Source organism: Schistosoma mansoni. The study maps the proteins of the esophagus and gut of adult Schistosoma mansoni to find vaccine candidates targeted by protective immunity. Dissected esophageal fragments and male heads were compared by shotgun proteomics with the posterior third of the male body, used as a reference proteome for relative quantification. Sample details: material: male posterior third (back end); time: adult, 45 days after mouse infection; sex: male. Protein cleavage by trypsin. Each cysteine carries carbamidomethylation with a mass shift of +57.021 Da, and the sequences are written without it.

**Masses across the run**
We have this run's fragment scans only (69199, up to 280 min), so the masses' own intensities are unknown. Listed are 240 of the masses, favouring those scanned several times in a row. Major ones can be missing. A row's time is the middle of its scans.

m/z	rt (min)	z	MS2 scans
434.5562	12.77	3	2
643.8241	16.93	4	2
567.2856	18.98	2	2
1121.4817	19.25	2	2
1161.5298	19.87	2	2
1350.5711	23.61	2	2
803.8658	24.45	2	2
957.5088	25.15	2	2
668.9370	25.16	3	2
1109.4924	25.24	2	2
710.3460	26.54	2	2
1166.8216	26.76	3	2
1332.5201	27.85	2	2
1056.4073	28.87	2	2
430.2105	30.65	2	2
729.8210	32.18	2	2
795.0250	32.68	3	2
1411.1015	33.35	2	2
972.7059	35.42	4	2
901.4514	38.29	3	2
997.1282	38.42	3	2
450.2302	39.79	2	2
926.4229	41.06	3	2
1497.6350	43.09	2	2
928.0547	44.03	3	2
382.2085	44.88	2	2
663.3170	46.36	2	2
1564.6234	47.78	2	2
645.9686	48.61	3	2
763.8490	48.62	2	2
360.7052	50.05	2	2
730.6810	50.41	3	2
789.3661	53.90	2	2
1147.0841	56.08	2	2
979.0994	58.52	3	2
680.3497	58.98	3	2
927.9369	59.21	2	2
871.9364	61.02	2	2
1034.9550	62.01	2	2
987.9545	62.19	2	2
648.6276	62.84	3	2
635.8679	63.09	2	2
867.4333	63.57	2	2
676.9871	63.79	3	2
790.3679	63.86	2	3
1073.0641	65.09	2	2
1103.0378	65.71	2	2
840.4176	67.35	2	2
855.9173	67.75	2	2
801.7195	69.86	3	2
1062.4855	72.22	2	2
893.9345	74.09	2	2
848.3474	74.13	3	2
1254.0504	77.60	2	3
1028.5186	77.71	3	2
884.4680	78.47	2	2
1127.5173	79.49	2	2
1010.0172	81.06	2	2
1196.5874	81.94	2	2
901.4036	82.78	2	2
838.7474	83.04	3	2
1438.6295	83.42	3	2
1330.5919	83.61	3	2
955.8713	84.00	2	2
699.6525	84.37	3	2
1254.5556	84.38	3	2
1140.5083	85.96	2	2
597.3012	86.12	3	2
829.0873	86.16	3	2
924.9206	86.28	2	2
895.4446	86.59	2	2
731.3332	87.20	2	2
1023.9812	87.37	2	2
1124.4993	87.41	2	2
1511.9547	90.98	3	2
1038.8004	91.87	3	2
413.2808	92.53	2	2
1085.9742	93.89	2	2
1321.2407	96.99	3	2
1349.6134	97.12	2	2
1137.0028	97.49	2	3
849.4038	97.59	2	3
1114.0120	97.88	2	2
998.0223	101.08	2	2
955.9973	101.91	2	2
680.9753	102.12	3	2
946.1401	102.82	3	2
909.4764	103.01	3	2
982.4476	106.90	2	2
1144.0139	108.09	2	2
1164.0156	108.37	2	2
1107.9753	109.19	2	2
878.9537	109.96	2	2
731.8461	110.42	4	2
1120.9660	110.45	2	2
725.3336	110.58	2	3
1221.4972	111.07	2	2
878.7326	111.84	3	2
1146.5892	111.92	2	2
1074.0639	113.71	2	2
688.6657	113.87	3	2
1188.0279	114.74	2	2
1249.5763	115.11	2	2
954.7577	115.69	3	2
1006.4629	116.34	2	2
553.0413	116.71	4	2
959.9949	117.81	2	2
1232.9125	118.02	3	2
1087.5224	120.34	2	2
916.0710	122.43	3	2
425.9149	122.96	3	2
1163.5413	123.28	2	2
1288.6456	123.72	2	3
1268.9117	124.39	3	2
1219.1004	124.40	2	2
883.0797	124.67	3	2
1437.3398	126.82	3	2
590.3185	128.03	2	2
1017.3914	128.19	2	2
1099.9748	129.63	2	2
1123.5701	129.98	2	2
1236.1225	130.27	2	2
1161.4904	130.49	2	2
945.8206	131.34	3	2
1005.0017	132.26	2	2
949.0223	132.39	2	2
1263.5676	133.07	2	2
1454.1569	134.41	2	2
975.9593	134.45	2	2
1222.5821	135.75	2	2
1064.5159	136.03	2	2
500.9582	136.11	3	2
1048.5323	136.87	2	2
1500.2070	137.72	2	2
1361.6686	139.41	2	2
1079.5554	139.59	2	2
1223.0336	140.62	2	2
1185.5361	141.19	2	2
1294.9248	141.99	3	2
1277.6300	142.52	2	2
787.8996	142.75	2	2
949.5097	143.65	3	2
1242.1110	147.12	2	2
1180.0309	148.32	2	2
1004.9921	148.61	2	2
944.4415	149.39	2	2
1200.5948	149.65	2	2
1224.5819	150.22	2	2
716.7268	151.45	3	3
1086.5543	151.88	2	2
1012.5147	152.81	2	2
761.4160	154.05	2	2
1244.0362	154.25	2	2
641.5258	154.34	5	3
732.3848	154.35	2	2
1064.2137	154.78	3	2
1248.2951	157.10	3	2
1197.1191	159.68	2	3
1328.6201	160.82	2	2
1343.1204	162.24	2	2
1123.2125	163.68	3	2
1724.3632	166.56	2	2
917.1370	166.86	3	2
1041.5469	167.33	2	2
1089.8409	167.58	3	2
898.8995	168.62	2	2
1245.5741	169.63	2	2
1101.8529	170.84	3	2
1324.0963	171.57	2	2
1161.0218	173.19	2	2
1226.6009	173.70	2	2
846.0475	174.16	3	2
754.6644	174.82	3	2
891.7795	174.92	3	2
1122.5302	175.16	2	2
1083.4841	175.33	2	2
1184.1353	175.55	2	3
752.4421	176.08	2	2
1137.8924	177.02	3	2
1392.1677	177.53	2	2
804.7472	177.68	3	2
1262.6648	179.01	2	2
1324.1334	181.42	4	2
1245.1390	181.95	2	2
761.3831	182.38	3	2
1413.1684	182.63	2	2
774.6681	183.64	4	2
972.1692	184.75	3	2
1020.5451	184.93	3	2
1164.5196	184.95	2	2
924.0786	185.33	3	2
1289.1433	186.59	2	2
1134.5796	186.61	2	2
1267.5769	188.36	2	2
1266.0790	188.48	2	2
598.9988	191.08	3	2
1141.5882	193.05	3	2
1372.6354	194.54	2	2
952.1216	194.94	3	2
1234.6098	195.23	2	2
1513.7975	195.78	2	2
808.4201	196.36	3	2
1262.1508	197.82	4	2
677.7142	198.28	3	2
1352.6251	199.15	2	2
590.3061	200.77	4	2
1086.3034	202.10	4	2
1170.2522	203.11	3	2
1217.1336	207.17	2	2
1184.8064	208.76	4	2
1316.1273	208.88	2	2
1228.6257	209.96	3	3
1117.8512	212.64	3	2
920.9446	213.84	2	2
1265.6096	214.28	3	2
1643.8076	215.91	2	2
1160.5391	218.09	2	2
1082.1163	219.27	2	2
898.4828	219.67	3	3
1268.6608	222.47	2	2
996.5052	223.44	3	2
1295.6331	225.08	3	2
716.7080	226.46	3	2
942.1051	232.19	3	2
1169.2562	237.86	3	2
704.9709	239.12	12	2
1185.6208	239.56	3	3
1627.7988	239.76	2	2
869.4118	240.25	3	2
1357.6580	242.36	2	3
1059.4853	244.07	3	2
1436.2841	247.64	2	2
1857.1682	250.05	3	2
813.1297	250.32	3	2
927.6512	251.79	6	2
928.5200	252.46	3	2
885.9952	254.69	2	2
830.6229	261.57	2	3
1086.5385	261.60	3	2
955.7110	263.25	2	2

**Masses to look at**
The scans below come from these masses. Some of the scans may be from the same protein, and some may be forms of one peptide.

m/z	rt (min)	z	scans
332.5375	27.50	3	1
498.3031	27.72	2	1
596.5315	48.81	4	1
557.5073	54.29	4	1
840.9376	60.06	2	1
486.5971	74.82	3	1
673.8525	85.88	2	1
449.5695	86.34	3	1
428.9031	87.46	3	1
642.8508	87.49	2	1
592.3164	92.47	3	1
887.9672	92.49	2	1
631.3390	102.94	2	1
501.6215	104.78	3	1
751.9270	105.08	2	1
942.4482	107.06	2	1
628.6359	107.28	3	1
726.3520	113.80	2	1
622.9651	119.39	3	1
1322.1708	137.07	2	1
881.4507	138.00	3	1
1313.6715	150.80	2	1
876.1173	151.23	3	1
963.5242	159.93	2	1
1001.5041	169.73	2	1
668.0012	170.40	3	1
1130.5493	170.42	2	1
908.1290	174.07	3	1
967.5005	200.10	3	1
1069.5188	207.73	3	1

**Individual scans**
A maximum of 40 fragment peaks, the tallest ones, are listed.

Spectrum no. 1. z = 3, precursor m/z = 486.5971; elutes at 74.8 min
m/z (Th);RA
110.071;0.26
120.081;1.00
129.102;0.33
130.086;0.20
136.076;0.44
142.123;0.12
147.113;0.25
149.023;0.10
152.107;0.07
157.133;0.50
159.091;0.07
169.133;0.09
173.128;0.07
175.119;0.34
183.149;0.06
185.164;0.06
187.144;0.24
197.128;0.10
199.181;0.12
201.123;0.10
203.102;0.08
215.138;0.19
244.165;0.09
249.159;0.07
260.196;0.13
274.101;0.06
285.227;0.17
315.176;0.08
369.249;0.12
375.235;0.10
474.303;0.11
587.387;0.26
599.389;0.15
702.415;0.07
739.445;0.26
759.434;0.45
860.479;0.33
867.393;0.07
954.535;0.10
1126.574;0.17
Identified fragments: F immonium = 120.081; y1-H2O = 129.102; y1-NH3 = 130.086; y1 = 147.113; a2 = 157.133; y2 = 260.196; y6 = 739.445; y8 = 954.535; y10 = 1126.574
Best hit: ALFGDNTPRPELK, 90%

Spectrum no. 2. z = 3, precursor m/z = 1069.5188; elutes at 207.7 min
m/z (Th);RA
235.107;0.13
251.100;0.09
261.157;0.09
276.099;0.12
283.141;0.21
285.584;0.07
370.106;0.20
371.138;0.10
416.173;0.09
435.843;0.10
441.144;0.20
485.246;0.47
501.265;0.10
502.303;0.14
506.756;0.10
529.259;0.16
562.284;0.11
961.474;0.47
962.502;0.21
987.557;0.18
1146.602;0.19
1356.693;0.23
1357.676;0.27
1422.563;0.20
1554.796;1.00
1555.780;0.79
Identified fragments: int IF = 261.157; int PNA = 283.141; b5 = 416.173; y3 = 485.246; a6 = 501.265; b6 = 529.259; y7 = 961.474; y11 = 1356.693; y13 = 1554.796
Best hit: SPSSGIYDNLEDFNLPTPNAIFTIDYFR, 60%

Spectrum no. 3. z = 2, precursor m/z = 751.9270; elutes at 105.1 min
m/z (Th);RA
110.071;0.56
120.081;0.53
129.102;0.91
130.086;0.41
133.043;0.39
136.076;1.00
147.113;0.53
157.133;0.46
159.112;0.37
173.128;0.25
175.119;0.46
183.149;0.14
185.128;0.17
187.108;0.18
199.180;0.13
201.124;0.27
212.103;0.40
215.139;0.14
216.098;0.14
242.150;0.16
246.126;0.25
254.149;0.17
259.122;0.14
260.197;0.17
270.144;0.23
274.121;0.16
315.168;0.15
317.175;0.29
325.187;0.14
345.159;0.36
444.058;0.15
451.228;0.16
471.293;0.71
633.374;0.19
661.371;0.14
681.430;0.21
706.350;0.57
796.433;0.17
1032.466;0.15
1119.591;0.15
Identified fragments: H immonium = 110.071; y1-H2O = 129.102; y1-NH3 = 130.086; C(cam) immonium = 133.043; y1 = 147.113; a2 = 157.133; b2 = 185.128; y2 = 260.197; int IPN = 325.187; b3 = 345.159; y4 = 471.293; y6 = 681.430
Best hit: AICILNHPIPNIK, 99%

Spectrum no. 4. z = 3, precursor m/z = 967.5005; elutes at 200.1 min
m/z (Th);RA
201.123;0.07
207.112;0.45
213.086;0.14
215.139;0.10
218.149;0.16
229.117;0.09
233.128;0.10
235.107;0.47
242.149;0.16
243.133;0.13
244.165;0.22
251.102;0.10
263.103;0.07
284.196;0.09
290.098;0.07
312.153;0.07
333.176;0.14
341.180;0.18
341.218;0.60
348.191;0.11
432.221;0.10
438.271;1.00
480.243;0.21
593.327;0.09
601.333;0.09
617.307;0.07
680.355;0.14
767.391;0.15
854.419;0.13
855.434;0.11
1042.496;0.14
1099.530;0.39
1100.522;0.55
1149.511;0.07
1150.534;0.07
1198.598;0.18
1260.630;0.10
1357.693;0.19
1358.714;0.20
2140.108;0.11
Identified fragments: int TV = 201.123; a2 = 207.112; int DP = 213.086; int LD = 229.117; b2 = 235.107; int LQ = 242.149; y2 = 244.165; int VDP = 312.153; int PDK = 341.180; y3 = 341.218; b3 = 348.191; y4 = 438.271; y5 = 601.333; y19 = 2140.108
Best hit: SFLQWVLDVDPDKPATWTTVYPPPK, 90%

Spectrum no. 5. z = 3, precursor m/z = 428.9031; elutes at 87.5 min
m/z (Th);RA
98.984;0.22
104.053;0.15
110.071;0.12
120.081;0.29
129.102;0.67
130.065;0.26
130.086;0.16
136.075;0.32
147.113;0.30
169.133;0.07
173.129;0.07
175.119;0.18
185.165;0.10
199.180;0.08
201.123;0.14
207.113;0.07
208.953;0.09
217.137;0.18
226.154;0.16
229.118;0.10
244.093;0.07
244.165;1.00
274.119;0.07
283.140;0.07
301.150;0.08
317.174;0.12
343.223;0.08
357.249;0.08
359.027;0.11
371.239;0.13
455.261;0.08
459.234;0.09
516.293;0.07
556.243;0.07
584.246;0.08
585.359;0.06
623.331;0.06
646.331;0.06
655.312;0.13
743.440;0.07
Identified fragments: y1-H2O = 129.102; y1-NH3 = 130.086; y1 = 147.113; y2-H2O = 226.154; y2 = 244.165; b3-H2O = 283.140; b3 = 301.150; y3 = 357.249; b5-NH3 = 584.246; y5 = 585.359
Best hit: GKDWNVDLIPK, 99%

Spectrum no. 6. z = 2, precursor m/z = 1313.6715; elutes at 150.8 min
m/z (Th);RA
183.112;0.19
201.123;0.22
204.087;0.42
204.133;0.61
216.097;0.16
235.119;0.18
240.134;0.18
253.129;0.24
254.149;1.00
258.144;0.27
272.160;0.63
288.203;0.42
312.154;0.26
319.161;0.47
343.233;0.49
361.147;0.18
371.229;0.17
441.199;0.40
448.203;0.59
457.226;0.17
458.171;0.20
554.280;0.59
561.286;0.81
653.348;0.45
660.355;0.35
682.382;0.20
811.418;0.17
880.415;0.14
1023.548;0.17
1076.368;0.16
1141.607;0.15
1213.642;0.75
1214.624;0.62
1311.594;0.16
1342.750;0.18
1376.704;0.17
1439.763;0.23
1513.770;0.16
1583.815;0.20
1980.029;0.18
Identified fragments: b2-H2O = 183.112; b2 = 201.123; y2 = 204.133; int GGT = 216.097; int EK-H2O = 240.134; b3-H2O = 254.149; int EK = 258.144; b3 = 272.160; int PVD = 312.154; y3 = 319.161; a4 = 343.233; b4 = 371.229; int PVDE = 441.199; y4 = 448.203; int VDEI = 457.226; int PVDEI = 554.280; y5 = 561.286; int PVDEIV = 653.348; y6 = 660.355
Best hit: LSAVYGGTYMLEKPVDEIVIEDGK, 90%

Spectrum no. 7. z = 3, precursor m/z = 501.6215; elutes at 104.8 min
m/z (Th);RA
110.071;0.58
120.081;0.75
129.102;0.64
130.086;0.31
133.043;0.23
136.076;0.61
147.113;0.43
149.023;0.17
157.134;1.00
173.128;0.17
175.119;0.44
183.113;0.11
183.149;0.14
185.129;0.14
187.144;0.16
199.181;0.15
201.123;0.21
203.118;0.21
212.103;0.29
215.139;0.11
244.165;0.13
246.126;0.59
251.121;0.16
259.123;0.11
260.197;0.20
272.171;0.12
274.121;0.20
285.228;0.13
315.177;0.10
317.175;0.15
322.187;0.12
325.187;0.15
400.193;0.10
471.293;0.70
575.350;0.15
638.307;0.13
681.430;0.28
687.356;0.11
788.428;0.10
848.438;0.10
Same neutral mass as scan 3, at another charge and at about the same time. Shared peaks include scan 3's b2, y1, y2, y4 and y6.
Identified fragments: H immonium = 110.071; y1-H2O = 129.102; y1-NH3 = 130.086; C(cam) immonium = 133.043; y1 = 147.113; a2 = 157.134; b2 = 185.129; y2 = 260.197; int IPN = 325.187; y4 = 471.293; y6 = 681.430
Best hit: AICILNHPIPNIK, 90%

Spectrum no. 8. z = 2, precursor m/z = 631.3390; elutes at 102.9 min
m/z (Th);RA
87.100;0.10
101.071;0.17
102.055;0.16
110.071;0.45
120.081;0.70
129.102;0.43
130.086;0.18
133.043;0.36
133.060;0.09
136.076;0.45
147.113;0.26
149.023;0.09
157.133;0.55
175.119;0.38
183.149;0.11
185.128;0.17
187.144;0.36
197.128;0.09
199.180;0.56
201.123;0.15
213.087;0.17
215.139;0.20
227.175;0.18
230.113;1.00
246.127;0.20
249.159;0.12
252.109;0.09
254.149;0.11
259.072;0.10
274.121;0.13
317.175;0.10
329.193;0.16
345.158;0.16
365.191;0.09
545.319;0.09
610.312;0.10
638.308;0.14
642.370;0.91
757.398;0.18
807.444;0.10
Identified fragments: H immonium = 110.071; C(cam) immonium = 133.043; y1 = 133.060; a2 = 157.133; b2 = 185.128; y2-NH3 = 213.087; y2 = 230.113; b3 = 345.158; int LNH = 365.191
Best hit: AICILNHPIPN, 35%

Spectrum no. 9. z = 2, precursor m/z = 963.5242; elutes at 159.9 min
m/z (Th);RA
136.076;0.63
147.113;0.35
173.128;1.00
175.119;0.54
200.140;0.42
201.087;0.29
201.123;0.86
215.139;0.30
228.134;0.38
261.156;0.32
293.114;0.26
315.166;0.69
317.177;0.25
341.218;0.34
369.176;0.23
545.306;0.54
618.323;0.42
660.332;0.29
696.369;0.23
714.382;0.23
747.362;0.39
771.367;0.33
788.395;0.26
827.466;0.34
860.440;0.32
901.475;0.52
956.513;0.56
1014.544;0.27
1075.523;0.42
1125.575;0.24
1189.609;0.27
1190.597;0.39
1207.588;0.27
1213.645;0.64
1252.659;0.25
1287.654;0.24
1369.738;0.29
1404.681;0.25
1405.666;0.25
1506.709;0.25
Identified fragments: y1 = 147.113; a2 = 173.128; int LN-CO = 200.140; b2 = 201.123; int LN = 228.134; y2 = 261.156; b3 = 315.166; int LNI = 341.218; y5 = 545.306; y6 = 660.332; y7-NH3 = 771.367; y7 = 788.395; y8 = 901.475; y11 = 1213.645; y13 = 1369.738
Best hit: SLNIEGVAQLIQDGQVNK, 90%

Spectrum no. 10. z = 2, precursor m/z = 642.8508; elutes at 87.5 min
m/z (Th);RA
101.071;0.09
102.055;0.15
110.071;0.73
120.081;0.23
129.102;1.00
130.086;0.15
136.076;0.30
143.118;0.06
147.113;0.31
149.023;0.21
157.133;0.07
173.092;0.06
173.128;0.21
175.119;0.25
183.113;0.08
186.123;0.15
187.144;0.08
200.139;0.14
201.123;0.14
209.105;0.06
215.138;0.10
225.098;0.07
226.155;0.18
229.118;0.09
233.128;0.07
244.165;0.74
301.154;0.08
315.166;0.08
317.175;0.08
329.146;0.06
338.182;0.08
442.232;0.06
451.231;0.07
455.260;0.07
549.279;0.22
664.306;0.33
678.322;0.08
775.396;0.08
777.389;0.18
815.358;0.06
The same neutral mass as scan 5, in a different charge state and at about the same time. The peaks in common include scan 5's b3, y1 and y2.
Identified fragments: y1-H2O = 129.102; y1-NH3 = 130.086; y1 = 147.113; b2 = 186.123; y2-H2O = 226.155; y2 = 244.165; b3 = 301.154; int NVD = 329.146; int NVDL = 442.232
Best hit: GKDWNVDLIPK, 99%

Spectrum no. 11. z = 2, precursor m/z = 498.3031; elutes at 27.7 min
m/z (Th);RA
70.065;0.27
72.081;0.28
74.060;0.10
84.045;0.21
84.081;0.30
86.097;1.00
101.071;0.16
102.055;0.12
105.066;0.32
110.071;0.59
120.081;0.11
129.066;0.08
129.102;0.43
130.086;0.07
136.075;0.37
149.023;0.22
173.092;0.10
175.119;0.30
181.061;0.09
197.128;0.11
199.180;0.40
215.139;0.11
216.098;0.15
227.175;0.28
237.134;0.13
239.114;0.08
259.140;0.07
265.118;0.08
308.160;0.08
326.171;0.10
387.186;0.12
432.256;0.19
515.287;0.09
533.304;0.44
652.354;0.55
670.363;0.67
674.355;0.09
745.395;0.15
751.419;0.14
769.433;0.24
Identified fragments: V immonium = 72.081; T immonium = 74.060; L/I immonium = 86.097; H immonium = 110.071; y1 = 175.119; a2 = 199.180; b2 = 227.175; int VH = 237.134; int HT = 239.114; y2-NH3 = 259.140; y4 = 432.256; y5 = 533.304; y6-H2O = 652.354; y6 = 670.363; y7-H2O = 751.419; y7 = 769.433
Best hit: LLVHTGVTR, 50%; ILVHTGVTR, 50%
Mass alone cannot separate the I and L versions.

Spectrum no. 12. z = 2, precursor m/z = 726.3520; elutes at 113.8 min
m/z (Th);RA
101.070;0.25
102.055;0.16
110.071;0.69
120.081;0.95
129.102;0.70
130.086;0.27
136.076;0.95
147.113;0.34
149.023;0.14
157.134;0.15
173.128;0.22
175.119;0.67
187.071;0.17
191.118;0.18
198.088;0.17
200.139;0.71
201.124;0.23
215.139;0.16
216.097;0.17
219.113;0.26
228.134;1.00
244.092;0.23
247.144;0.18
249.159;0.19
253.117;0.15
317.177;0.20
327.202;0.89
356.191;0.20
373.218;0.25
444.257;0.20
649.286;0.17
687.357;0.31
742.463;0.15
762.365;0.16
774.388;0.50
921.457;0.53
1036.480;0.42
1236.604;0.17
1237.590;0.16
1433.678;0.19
Identified fragments: a1 = 101.070; F immonium = 120.081; y1 = 175.119; b2-H2O = 198.088; b2 = 216.097; y3-NH3 = 356.191; y3 = 373.218; y4 = 444.257; y6 = 687.357; y7 = 774.388; y8 = 921.457; y9 = 1036.480; y11 = 1236.604
Best hit: QSSLDFSGWAPTR, 99%

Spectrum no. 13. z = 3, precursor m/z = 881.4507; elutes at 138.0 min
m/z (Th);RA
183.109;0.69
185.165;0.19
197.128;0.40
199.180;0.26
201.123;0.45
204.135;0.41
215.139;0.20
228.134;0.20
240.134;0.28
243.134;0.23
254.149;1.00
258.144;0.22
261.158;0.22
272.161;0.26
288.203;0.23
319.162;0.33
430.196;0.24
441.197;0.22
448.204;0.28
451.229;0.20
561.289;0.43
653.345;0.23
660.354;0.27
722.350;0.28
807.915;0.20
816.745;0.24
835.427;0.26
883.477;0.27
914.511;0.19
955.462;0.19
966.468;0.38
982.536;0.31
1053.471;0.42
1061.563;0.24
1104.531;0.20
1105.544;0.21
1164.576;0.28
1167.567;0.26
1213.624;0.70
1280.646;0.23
Compared with scan 6, this peptide measures about 16.00 Da heavier. The peaks in common include scan 6's b2, b3, y2, y3, y4, y5 and y6.
Identified fragments: b2 = 201.123; y2 = 204.135; int SAV-H2O = 240.134; b3-H2O = 254.149; int SAV = 258.144; b3 = 272.161; y3 = 319.162; y4-H2O = 430.196; int PVDE = 441.197; y4 = 448.204; y5 = 561.289; y6 = 660.354; y11 = 1213.624
Best hit: LSAVYGGTYM(ox)LEKPVDEIVIEDGK, 90%

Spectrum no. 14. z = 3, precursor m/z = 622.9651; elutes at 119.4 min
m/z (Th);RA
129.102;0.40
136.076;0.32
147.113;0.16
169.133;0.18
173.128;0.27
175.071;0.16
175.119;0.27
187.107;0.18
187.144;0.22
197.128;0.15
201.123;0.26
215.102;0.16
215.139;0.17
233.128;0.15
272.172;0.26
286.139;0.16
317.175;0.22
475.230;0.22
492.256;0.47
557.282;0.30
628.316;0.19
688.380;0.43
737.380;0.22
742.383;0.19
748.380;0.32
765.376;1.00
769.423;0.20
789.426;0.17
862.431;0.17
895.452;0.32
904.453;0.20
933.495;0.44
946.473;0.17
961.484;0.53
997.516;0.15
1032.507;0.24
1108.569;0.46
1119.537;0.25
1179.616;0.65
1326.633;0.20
Identified fragments: y1-H2O = 129.102; y1 = 147.113; a2 = 175.071; y7 = 748.380; y8 = 895.452; y9 = 1032.507; y10 = 1119.537
Best hit: DSIDVAFSHFGVNETTK, 90%

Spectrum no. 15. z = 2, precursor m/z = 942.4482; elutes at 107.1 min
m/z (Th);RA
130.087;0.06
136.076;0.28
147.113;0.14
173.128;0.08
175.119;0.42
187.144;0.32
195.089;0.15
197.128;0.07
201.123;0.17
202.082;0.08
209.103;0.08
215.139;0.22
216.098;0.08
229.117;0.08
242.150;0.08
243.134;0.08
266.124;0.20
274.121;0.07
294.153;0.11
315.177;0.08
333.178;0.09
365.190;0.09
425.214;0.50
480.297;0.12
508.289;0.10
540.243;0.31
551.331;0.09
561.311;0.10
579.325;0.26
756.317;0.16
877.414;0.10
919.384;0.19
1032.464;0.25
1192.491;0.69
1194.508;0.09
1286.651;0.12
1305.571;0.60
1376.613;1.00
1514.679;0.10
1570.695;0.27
Identified fragments: Y immonium = 136.076; y1 = 175.119; a2 = 187.144; int GH = 195.089; b2-H2O = 197.128; int HA = 209.103; b2 = 215.139; int GHA = 266.124; int IC = 274.121; y3 = 425.214; a5 = 480.297; b5 = 508.289; y4 = 540.243; a6 = 551.331; b6-H2O = 561.311; b6 = 579.325; y6 = 756.317; y7 = 919.384; y8 = 1032.464; y9 = 1192.491; y10 = 1305.571; y11 = 1376.613; y13 = 1570.695
Best hit: TLVGHAICLYTDDSYR, 99%

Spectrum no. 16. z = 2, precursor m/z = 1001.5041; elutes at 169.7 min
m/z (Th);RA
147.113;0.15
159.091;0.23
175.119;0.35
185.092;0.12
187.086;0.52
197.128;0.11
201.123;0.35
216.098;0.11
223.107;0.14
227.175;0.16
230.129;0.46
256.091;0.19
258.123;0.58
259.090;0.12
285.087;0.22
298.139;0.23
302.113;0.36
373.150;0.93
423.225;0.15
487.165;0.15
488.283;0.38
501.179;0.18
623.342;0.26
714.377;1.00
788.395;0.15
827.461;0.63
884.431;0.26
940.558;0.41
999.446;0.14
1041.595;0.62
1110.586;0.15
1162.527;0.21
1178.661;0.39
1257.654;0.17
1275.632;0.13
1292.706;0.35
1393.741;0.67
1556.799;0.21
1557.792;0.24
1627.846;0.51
Identified fragments: y1 = 147.113; b2 = 197.128; y3 = 423.225; y5 = 623.342; y10 = 1110.586; y11 = 1257.654
Best hit: VPSSSSEAFSTSLVSLFEK, 90%

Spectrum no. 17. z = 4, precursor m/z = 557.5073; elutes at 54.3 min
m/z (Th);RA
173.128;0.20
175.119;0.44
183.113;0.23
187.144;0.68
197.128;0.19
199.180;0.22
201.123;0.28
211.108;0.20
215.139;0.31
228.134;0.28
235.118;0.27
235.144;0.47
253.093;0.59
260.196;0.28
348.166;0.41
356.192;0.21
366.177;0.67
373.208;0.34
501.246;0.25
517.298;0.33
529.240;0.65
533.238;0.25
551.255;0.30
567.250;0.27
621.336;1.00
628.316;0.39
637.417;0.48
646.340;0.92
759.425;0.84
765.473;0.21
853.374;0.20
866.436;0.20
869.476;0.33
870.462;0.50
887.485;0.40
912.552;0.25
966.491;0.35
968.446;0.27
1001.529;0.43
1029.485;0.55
Identified fragments: b2 = 253.093; b3-H2O = 348.166; b3 = 366.177; y3 = 373.208; a4 = 501.246; b4 = 529.240; y4 = 533.238; y8 = 1029.485
Best hit: HDIYVSCVSHPHYVCPEK, 90%
Another precursor seems to contribute: INQLEEQLK, 2+, precursor 557.81. Ions: b2 = 228.134; y2 = 260.196; b3 = 356.192; y4 = 517.298; y5 = 646.340; y6 = 759.425; y7 = 887.485; y8 = 1001.529

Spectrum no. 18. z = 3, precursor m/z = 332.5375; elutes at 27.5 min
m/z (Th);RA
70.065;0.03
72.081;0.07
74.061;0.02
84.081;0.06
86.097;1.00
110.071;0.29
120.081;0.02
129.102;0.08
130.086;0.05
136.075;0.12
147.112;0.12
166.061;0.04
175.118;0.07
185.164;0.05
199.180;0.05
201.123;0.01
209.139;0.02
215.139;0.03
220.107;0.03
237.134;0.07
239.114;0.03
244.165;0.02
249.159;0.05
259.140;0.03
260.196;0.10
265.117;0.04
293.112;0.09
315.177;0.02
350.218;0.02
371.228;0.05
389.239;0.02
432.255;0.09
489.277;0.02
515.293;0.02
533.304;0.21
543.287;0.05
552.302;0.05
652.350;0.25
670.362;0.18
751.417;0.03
Identified fragments: V immonium = 72.081; T immonium = 74.061; L/I immonium = 86.097; H immonium = 110.071; y1 = 175.118; a2 = 199.180; int VT = 201.123; int VH-CO = 209.139; int VH = 237.134; int HT = 239.114; y2-NH3 = 259.140; int LVH = 350.218; y4 = 432.255; y5-H2O = 515.293; y5 = 533.304; y6-H2O = 652.350; y6 = 670.362; y7-H2O = 751.417
Best hit: LLVHTGVTR, 50%; ILVHTGVTR, 50%
Mass alone cannot separate the I and L versions.

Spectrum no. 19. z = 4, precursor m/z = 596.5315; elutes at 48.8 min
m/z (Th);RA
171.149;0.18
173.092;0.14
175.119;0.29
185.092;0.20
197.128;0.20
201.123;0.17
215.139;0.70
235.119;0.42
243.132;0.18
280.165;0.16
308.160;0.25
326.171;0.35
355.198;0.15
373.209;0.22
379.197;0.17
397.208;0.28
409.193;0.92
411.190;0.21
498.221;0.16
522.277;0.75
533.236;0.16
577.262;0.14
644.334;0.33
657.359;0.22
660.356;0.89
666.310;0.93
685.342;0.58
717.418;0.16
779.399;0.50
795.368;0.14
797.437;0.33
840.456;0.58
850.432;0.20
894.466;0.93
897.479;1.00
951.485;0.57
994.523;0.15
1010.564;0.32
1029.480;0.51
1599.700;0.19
Relative to scan 17, the neutral mass is about 156.10 Da heavier. The peaks in common include that scan's y3, y4 and y8. Shifted by that mass: scan 17's b2 to 409.193 (b3 here), b3 to 522.277 (b4 here), b4 to 685.342 (b5 here).
Identified fragments: y3-H2O = 355.198; y3 = 373.209; b3 = 409.193; b4 = 522.277; y4 = 533.236; b5 = 685.342; y6 = 795.368; y8 = 1029.480; y13 = 1599.700
Best hit: RHDIYVSCVSHPHYVCPEK, 90%

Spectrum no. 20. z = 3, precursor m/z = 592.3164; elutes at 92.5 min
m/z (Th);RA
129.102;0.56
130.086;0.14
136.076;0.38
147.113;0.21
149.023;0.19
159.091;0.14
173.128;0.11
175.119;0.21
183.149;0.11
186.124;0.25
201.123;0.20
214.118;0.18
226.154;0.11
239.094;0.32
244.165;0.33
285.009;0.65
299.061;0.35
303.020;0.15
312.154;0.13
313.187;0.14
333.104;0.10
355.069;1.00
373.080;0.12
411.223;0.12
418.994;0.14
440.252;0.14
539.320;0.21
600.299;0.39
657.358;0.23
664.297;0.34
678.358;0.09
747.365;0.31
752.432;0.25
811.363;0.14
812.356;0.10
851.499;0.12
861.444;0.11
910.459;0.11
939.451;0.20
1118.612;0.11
Identified fragments: y1-H2O = 129.102; y1-NH3 = 130.086; y1 = 147.113; a2 = 186.124; b2 = 214.118; y2-H2O = 226.154; y2 = 244.165; int PDV = 312.154; b3 = 313.187; int PDVV = 411.223; int VKPD = 440.252; y6-CH4SO = 600.299; y6 = 664.297; y7-CH4SO = 747.365; b7 = 752.432; y7 = 811.363; b8 = 851.499
Best hit: NVVKPDVVLFGESM(ox)PK, 99%

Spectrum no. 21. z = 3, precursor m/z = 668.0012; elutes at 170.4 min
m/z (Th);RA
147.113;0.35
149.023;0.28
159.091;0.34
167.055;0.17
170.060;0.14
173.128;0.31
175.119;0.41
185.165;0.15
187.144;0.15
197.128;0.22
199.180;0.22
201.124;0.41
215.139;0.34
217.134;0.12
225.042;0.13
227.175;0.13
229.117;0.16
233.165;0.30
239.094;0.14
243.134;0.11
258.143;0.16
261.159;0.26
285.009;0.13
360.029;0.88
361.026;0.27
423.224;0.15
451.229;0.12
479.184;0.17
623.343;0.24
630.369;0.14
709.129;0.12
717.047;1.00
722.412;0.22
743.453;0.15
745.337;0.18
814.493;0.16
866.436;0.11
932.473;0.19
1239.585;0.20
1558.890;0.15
Same neutral mass as scan 16, in a different charge state. Shared peaks include scan 16's b2, y1, y3 and y5.
Identified fragments: y1 = 147.113; b2 = 197.128; y2-H2O = 258.143; y3 = 423.224; y5 = 623.343; y6 = 722.412; b8 = 745.337
Best hit: VPSSSSEAFSTSLVSLFEK, 90%

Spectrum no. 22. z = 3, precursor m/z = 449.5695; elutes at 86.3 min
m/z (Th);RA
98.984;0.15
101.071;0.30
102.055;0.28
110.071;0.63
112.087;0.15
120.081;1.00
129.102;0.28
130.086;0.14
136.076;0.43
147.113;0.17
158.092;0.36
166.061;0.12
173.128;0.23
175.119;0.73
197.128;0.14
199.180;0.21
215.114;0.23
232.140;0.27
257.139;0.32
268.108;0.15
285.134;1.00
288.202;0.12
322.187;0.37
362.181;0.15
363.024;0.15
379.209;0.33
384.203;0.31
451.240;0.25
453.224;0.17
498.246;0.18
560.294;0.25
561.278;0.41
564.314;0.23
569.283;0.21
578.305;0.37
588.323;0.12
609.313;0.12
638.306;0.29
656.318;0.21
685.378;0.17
Identified fragments: Q immonium = 101.071; H immonium = 110.071; R-NH3 immonium = 112.087; F immonium = 120.081; y1-NH3 = 158.092; y1 = 175.119; y2-NH3 = 215.114; y2 = 232.140; a2 = 257.139; b2 = 285.134; y3-NH3 = 362.181; y3 = 379.209; b3 = 384.203; b4 = 498.246; y5-NH3 = 561.278; b5 = 569.283; y5 = 578.305; b6-H2O = 638.306; b6 = 656.318
Best hit: FHVNASLQAFGR, 99%

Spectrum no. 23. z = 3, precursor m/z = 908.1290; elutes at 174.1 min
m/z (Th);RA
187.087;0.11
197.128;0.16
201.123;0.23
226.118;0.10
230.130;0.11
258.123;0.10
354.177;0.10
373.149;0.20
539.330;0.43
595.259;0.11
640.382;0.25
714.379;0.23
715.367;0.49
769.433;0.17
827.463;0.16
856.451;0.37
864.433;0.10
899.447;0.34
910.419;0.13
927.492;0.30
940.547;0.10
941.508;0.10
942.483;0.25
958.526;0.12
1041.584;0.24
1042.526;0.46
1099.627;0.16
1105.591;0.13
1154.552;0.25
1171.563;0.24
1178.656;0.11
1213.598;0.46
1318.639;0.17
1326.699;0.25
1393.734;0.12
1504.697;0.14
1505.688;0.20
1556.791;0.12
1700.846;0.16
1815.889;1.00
Identified fragments: y5 = 539.330; y6 = 640.382; y7 = 769.433; y8 = 856.451; y9 = 927.492; b9-NH3 = 941.508; b9 = 958.526; y10 = 1042.526; b10 = 1105.591; y11-NH3 = 1154.552; y11 = 1171.563; y12 = 1318.639; y14 = 1504.697; y14+i = 1505.688
Best hit: KLPYTGVAQFLGEFEDASETPAPVR, 90%
Another precursor seems to contribute: AWDISYNTFAYTNHTILPEALER, 3+, precursor 909.11. Ions: b2 = 258.123; b3 = 373.149; y6 = 714.379; y7 = 827.463; y8 = 940.547; y10 = 1178.656

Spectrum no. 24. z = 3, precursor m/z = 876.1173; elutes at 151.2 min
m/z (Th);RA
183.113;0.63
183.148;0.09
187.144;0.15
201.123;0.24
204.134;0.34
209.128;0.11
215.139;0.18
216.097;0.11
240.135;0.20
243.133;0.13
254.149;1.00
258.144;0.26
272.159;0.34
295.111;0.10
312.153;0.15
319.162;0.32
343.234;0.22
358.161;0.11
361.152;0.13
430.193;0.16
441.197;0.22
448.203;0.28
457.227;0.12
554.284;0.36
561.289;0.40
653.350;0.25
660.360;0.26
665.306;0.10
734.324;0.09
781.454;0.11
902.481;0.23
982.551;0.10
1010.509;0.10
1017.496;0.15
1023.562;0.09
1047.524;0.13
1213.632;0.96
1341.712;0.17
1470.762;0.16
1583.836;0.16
The same neutral mass as scan 6, in a different charge state and at about the same time. The peaks in common include that scan's b2, b3, y2, y3, y4, y5 and y6.
Identified fragments: b2-H2O = 183.113; b2 = 201.123; y2 = 204.134; int LE-CO = 215.139; int GGT = 216.097; int EK-H2O = 240.135; int LE = 243.133; b3-H2O = 254.149; int EK = 258.144; b3 = 272.159; int YM = 295.111; int PVD = 312.153; y3 = 319.162; int DEI = 358.161; y4-H2O = 430.193; int PVDE = 441.197; y4 = 448.203; int VDEI = 457.227; int PVDEI = 554.284; y5 = 561.289; int PVDEIV = 653.350; y6 = 660.360; y8 = 902.481; y9 = 1017.496; y11 = 1213.632; y12 = 1341.712; y13 = 1470.762; y14 = 1583.836
Best hit: LSAVYGGTYMLEKPVDEIVIEDGK, 99%

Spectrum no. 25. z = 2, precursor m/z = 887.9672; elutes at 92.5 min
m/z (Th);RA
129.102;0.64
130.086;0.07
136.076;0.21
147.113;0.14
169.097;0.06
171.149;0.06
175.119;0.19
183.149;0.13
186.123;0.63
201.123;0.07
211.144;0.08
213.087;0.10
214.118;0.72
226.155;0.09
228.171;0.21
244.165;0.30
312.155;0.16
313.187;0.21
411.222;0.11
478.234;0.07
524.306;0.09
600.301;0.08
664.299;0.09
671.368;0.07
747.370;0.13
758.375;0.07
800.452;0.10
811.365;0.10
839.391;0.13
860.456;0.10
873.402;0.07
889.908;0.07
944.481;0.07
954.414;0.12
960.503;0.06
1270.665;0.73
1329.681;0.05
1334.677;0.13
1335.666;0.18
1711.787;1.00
The same neutral mass as scan 20, in a different charge state and at about the same time. Recurring here: that scan's b2, b3, y1, y2, y6 and y7.
Identified fragments: y1-H2O = 129.102; y1-NH3 = 130.086; y1 = 147.113; a2 = 186.123; b2 = 214.118; y2-H2O = 226.155; y2 = 244.165; int PDV = 312.155; b3 = 313.187; int PDVV = 411.222; y4 = 478.234; int PDVVL = 524.306; y6-CH4SO = 600.301; y6 = 664.299; y7-CH4SO = 747.370; y7 = 811.365; y8-CH4SO = 860.456; y12-CH4SO = 1270.665; y12 = 1334.677
Best hit: NVVKPDVVLFGESM(ox)PK, 90%

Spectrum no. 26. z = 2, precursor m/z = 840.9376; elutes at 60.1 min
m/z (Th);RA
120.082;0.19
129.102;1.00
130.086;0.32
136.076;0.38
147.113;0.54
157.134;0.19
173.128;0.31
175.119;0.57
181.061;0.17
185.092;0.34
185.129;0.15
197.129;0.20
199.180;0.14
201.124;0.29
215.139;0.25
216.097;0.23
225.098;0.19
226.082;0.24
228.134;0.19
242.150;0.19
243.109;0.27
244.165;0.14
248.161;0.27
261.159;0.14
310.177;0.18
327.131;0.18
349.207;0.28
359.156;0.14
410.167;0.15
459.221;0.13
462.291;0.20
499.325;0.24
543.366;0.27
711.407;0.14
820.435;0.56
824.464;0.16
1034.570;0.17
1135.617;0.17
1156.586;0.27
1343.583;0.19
Identified fragments: y1-H2O = 129.102; y1-NH3 = 130.086; y1 = 147.113; b2-H2O = 225.098; b2-NH3 = 226.082; b2 = 243.109; y2 = 248.161; b3-NH3 = 327.131; y3 = 349.207; int ATAD = 359.156; y4 = 462.291; y8 = 820.435; y10 = 1034.570; y11 = 1135.617
Best hit: QNTTTTTIATADITTK, 99%

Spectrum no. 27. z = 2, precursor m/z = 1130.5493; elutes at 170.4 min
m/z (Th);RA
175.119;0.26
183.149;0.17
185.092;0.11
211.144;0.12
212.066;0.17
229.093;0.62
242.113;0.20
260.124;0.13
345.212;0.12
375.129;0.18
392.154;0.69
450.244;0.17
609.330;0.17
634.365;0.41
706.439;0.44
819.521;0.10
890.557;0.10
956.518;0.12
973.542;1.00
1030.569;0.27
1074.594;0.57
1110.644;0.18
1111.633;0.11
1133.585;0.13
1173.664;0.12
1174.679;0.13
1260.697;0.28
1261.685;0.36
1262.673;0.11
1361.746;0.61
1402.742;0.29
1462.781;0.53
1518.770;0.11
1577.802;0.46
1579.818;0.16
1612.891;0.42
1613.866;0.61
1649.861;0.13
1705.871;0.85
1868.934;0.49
Identified fragments: y1 = 175.119; int PL-CO = 183.149; int PL = 211.144; b2-NH3 = 212.066; b2 = 229.093; b3-NH3 = 375.129; b3 = 392.154; y3 = 450.244; y5 = 634.365; y8-NH3 = 956.518; y8 = 973.542; y9 = 1074.594; y10 = 1173.664; y11 = 1260.697; y12 = 1361.746; y13 = 1462.781; y14 = 1577.802; y16 = 1705.871; y17 = 1868.934
Best hit: NNYYGADTTSVTPLEALFQR, 99%

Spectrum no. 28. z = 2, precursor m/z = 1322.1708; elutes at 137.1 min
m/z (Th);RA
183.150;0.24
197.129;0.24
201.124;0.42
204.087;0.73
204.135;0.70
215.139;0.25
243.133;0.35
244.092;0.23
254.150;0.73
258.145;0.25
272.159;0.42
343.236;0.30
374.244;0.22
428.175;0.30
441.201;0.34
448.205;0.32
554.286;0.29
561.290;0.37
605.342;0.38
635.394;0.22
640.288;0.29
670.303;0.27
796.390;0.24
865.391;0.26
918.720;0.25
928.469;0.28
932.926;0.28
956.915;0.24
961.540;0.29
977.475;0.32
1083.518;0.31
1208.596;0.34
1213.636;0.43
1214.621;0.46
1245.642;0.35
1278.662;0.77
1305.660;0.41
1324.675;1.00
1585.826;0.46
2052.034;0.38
Identified fragments: b2 = 201.124; y2 = 204.135; b3-H2O = 254.150; int SAV = 258.145; b3 = 272.159; int PVDE = 441.201; y4 = 448.205; int PVDEI = 554.286; y5 = 561.290; y11 = 1213.636; y18 = 2052.034
Best hit: LSAVYGGTYM(ox)LEKPVDEIVIEDGK isolated at M+1, 90%

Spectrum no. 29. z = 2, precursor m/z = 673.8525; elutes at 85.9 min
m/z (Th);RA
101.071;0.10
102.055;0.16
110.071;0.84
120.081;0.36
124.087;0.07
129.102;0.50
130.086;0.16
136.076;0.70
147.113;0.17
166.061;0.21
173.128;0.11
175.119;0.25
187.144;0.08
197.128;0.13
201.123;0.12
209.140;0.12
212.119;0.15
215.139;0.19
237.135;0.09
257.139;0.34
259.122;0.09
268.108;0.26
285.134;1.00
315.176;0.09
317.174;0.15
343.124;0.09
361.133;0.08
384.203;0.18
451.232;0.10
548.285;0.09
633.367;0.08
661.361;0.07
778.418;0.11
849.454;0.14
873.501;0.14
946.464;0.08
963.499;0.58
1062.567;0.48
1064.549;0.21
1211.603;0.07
Same neutral mass as scan 22, in a different charge state and at about the same time. The peaks in common include that scan's b2, b3 and y1.
Identified fragments: Q immonium = 101.071; H immonium = 110.071; F immonium = 120.081; int SL-CO = 173.128; y1 = 175.119; int SL = 201.123; int HV-CO = 209.140; int HV = 237.135; a2 = 257.139; b2 = 285.134; b3 = 384.203; y7 = 778.418; y8 = 849.454; y9-NH3 = 946.464; y9 = 963.499; y10 = 1062.567
Best hit: FHVNASLQAFGR, 90%

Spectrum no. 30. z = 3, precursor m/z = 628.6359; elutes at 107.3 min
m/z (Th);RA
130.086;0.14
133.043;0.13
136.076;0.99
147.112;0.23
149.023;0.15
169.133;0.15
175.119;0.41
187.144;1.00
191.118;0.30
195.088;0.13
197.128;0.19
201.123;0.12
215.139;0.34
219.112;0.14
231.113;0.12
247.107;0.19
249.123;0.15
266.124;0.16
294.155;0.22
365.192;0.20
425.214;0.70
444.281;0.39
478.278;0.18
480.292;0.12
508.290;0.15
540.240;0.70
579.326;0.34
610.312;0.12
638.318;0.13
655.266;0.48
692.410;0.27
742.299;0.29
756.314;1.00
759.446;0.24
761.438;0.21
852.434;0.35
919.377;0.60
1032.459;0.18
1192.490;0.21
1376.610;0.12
The same neutral mass as scan 15, in a different charge state and at about the same time. The peaks in common include scan 15's y1, y3, y4, y6, y7, y8, y9 and y11.
Identified fragments: C(cam) immonium = 133.043; Y immonium = 136.076; y1 = 175.119; a2 = 187.144; int GH = 195.088; b2-H2O = 197.128; b2 = 215.139; int GHA = 266.124; int VGH = 294.155; int VGHA = 365.192; y3 = 425.214; a5 = 480.292; b5 = 508.290; y4 = 540.240; b6 = 579.326; y5 = 655.266; b7 = 692.410; y6 = 756.314; b8 = 852.434; y7 = 919.377; y8 = 1032.459; y9 = 1192.490; y11 = 1376.610
Best hit: TLVGHAICLYTDDSYR, 99%

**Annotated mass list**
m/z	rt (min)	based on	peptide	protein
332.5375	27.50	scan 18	LLVHTGVTR (I or L uncertain)	Rab GDP dissociation inhibitor (G4VC25)
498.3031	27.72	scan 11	LLVHTGVTR (I or L uncertain)	Rab GDP dissociation inhibitor (G4VC25)
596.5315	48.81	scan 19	RHDIYVSCVSHPHYVCPEK	Rab GDP dissociation inhibitor (G4VC25)
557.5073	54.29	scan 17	HDIYVSCVSHPHYVCPEK	Rab GDP dissociation inhibitor (G4VC25)
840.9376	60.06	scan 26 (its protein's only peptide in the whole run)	QNTTTTTIATADITTK	Tumor protein d52, putative (G4M0I5) (rests on one peptide)
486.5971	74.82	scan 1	ALFGDNTPRPELK	Sirt2
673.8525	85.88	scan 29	FHVNASLQAFGR	Rab GDP dissociation inhibitor (G4VC25)
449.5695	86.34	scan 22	FHVNASLQAFGR	Rab GDP dissociation inhibitor (G4VC25)
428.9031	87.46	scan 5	GKDWNVDLIPK	Rab GDP dissociation inhibitor (G4VC25)
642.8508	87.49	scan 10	GKDWNVDLIPK	Rab GDP dissociation inhibitor (G4VC25)
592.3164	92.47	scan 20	NVVKPDVVLFGESM(ox)PK	Sirt2
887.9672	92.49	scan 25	NVVKPDVVLFGESM(ox)PK	Sirt2
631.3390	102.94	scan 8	AICILNHPIPN (only a guess)	Rab GDP dissociation inhibitor (G4VC25), if the peptide is right
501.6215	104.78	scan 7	AICILNHPIPNIK	Rab GDP dissociation inhibitor (G4VC25)
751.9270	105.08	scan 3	AICILNHPIPNIK	Rab GDP dissociation inhibitor (G4VC25)
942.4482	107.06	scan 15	TLVGHAICLYTDDSYR	Rab GDP dissociation inhibitor (G4VC25)
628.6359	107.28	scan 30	TLVGHAICLYTDDSYR	Rab GDP dissociation inhibitor (G4VC25)
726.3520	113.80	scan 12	QSSLDFSGWAPTR	E2 NEDD8-conjugating enzyme (G4VHA9)
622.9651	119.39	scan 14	DSIDVAFSHFGVNETTK	Rab GDP dissociation inhibitor (G4VC25)
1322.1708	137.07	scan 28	LSAVYGGTYM(ox)LEKPVDEIVIEDGK isolated at M+1	Rab GDP dissociation inhibitor (G4VC25)
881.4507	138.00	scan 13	LSAVYGGTYM(ox)LEKPVDEIVIEDGK	Rab GDP dissociation inhibitor (G4VC25)
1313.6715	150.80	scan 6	LSAVYGGTYMLEKPVDEIVIEDGK	Rab GDP dissociation inhibitor (G4VC25)
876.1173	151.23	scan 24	LSAVYGGTYMLEKPVDEIVIEDGK	Rab GDP dissociation inhibitor (G4VC25)
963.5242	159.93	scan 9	SLNIEGVAQLIQDGQVNK	Sirt2
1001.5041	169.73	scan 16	VPSSSSEAFSTSLVSLFEK	Rab GDP dissociation inhibitor (G4VC25)
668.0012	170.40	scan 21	VPSSSSEAFSTSLVSLFEK	Rab GDP dissociation inhibitor (G4VC25)
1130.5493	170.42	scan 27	NNYYGADTTSVTPLEALFQR	Rab GDP dissociation inhibitor (G4VC25)
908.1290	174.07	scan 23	KLPYTGVAQFLGEFEDASETPAPVR	U1 small nuclear ribonucleoprotein 70 kDa (G4VEH2)
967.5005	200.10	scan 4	SFLQWVLDVDPDKPATWTTVYPPPK	Rab GDP dissociation inhibitor (G4VC25)
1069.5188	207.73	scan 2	SPSSGIYDNLEDFNLPTPNAIFTIDYFR (uncertain)	Sirt2, if the peptide is right

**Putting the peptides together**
- Scans 1, 9, 20 and 25: 3 peptides of NAD-dependent protein deacetylase (Sirt2, T1VXA1). These scans cover residues 11-41 and 187-202 of its 337 residues. Scan 2 may belong here too.
- Scans 3, 4, 5, 6, 7, 10, 11, 13, 14, 15, 16, 17, 18, 19, 21, 22, 24, 27, 28, 29 and 30: 12 peptides of Rab GDP dissociation inhibitor (G4VC25). These scans cover residues 36-78, 89-97, 118-136, 141-165, 170-202, 246-269, 305-317 and 334-352 of its 447 residues. Scan 8 may belong here too.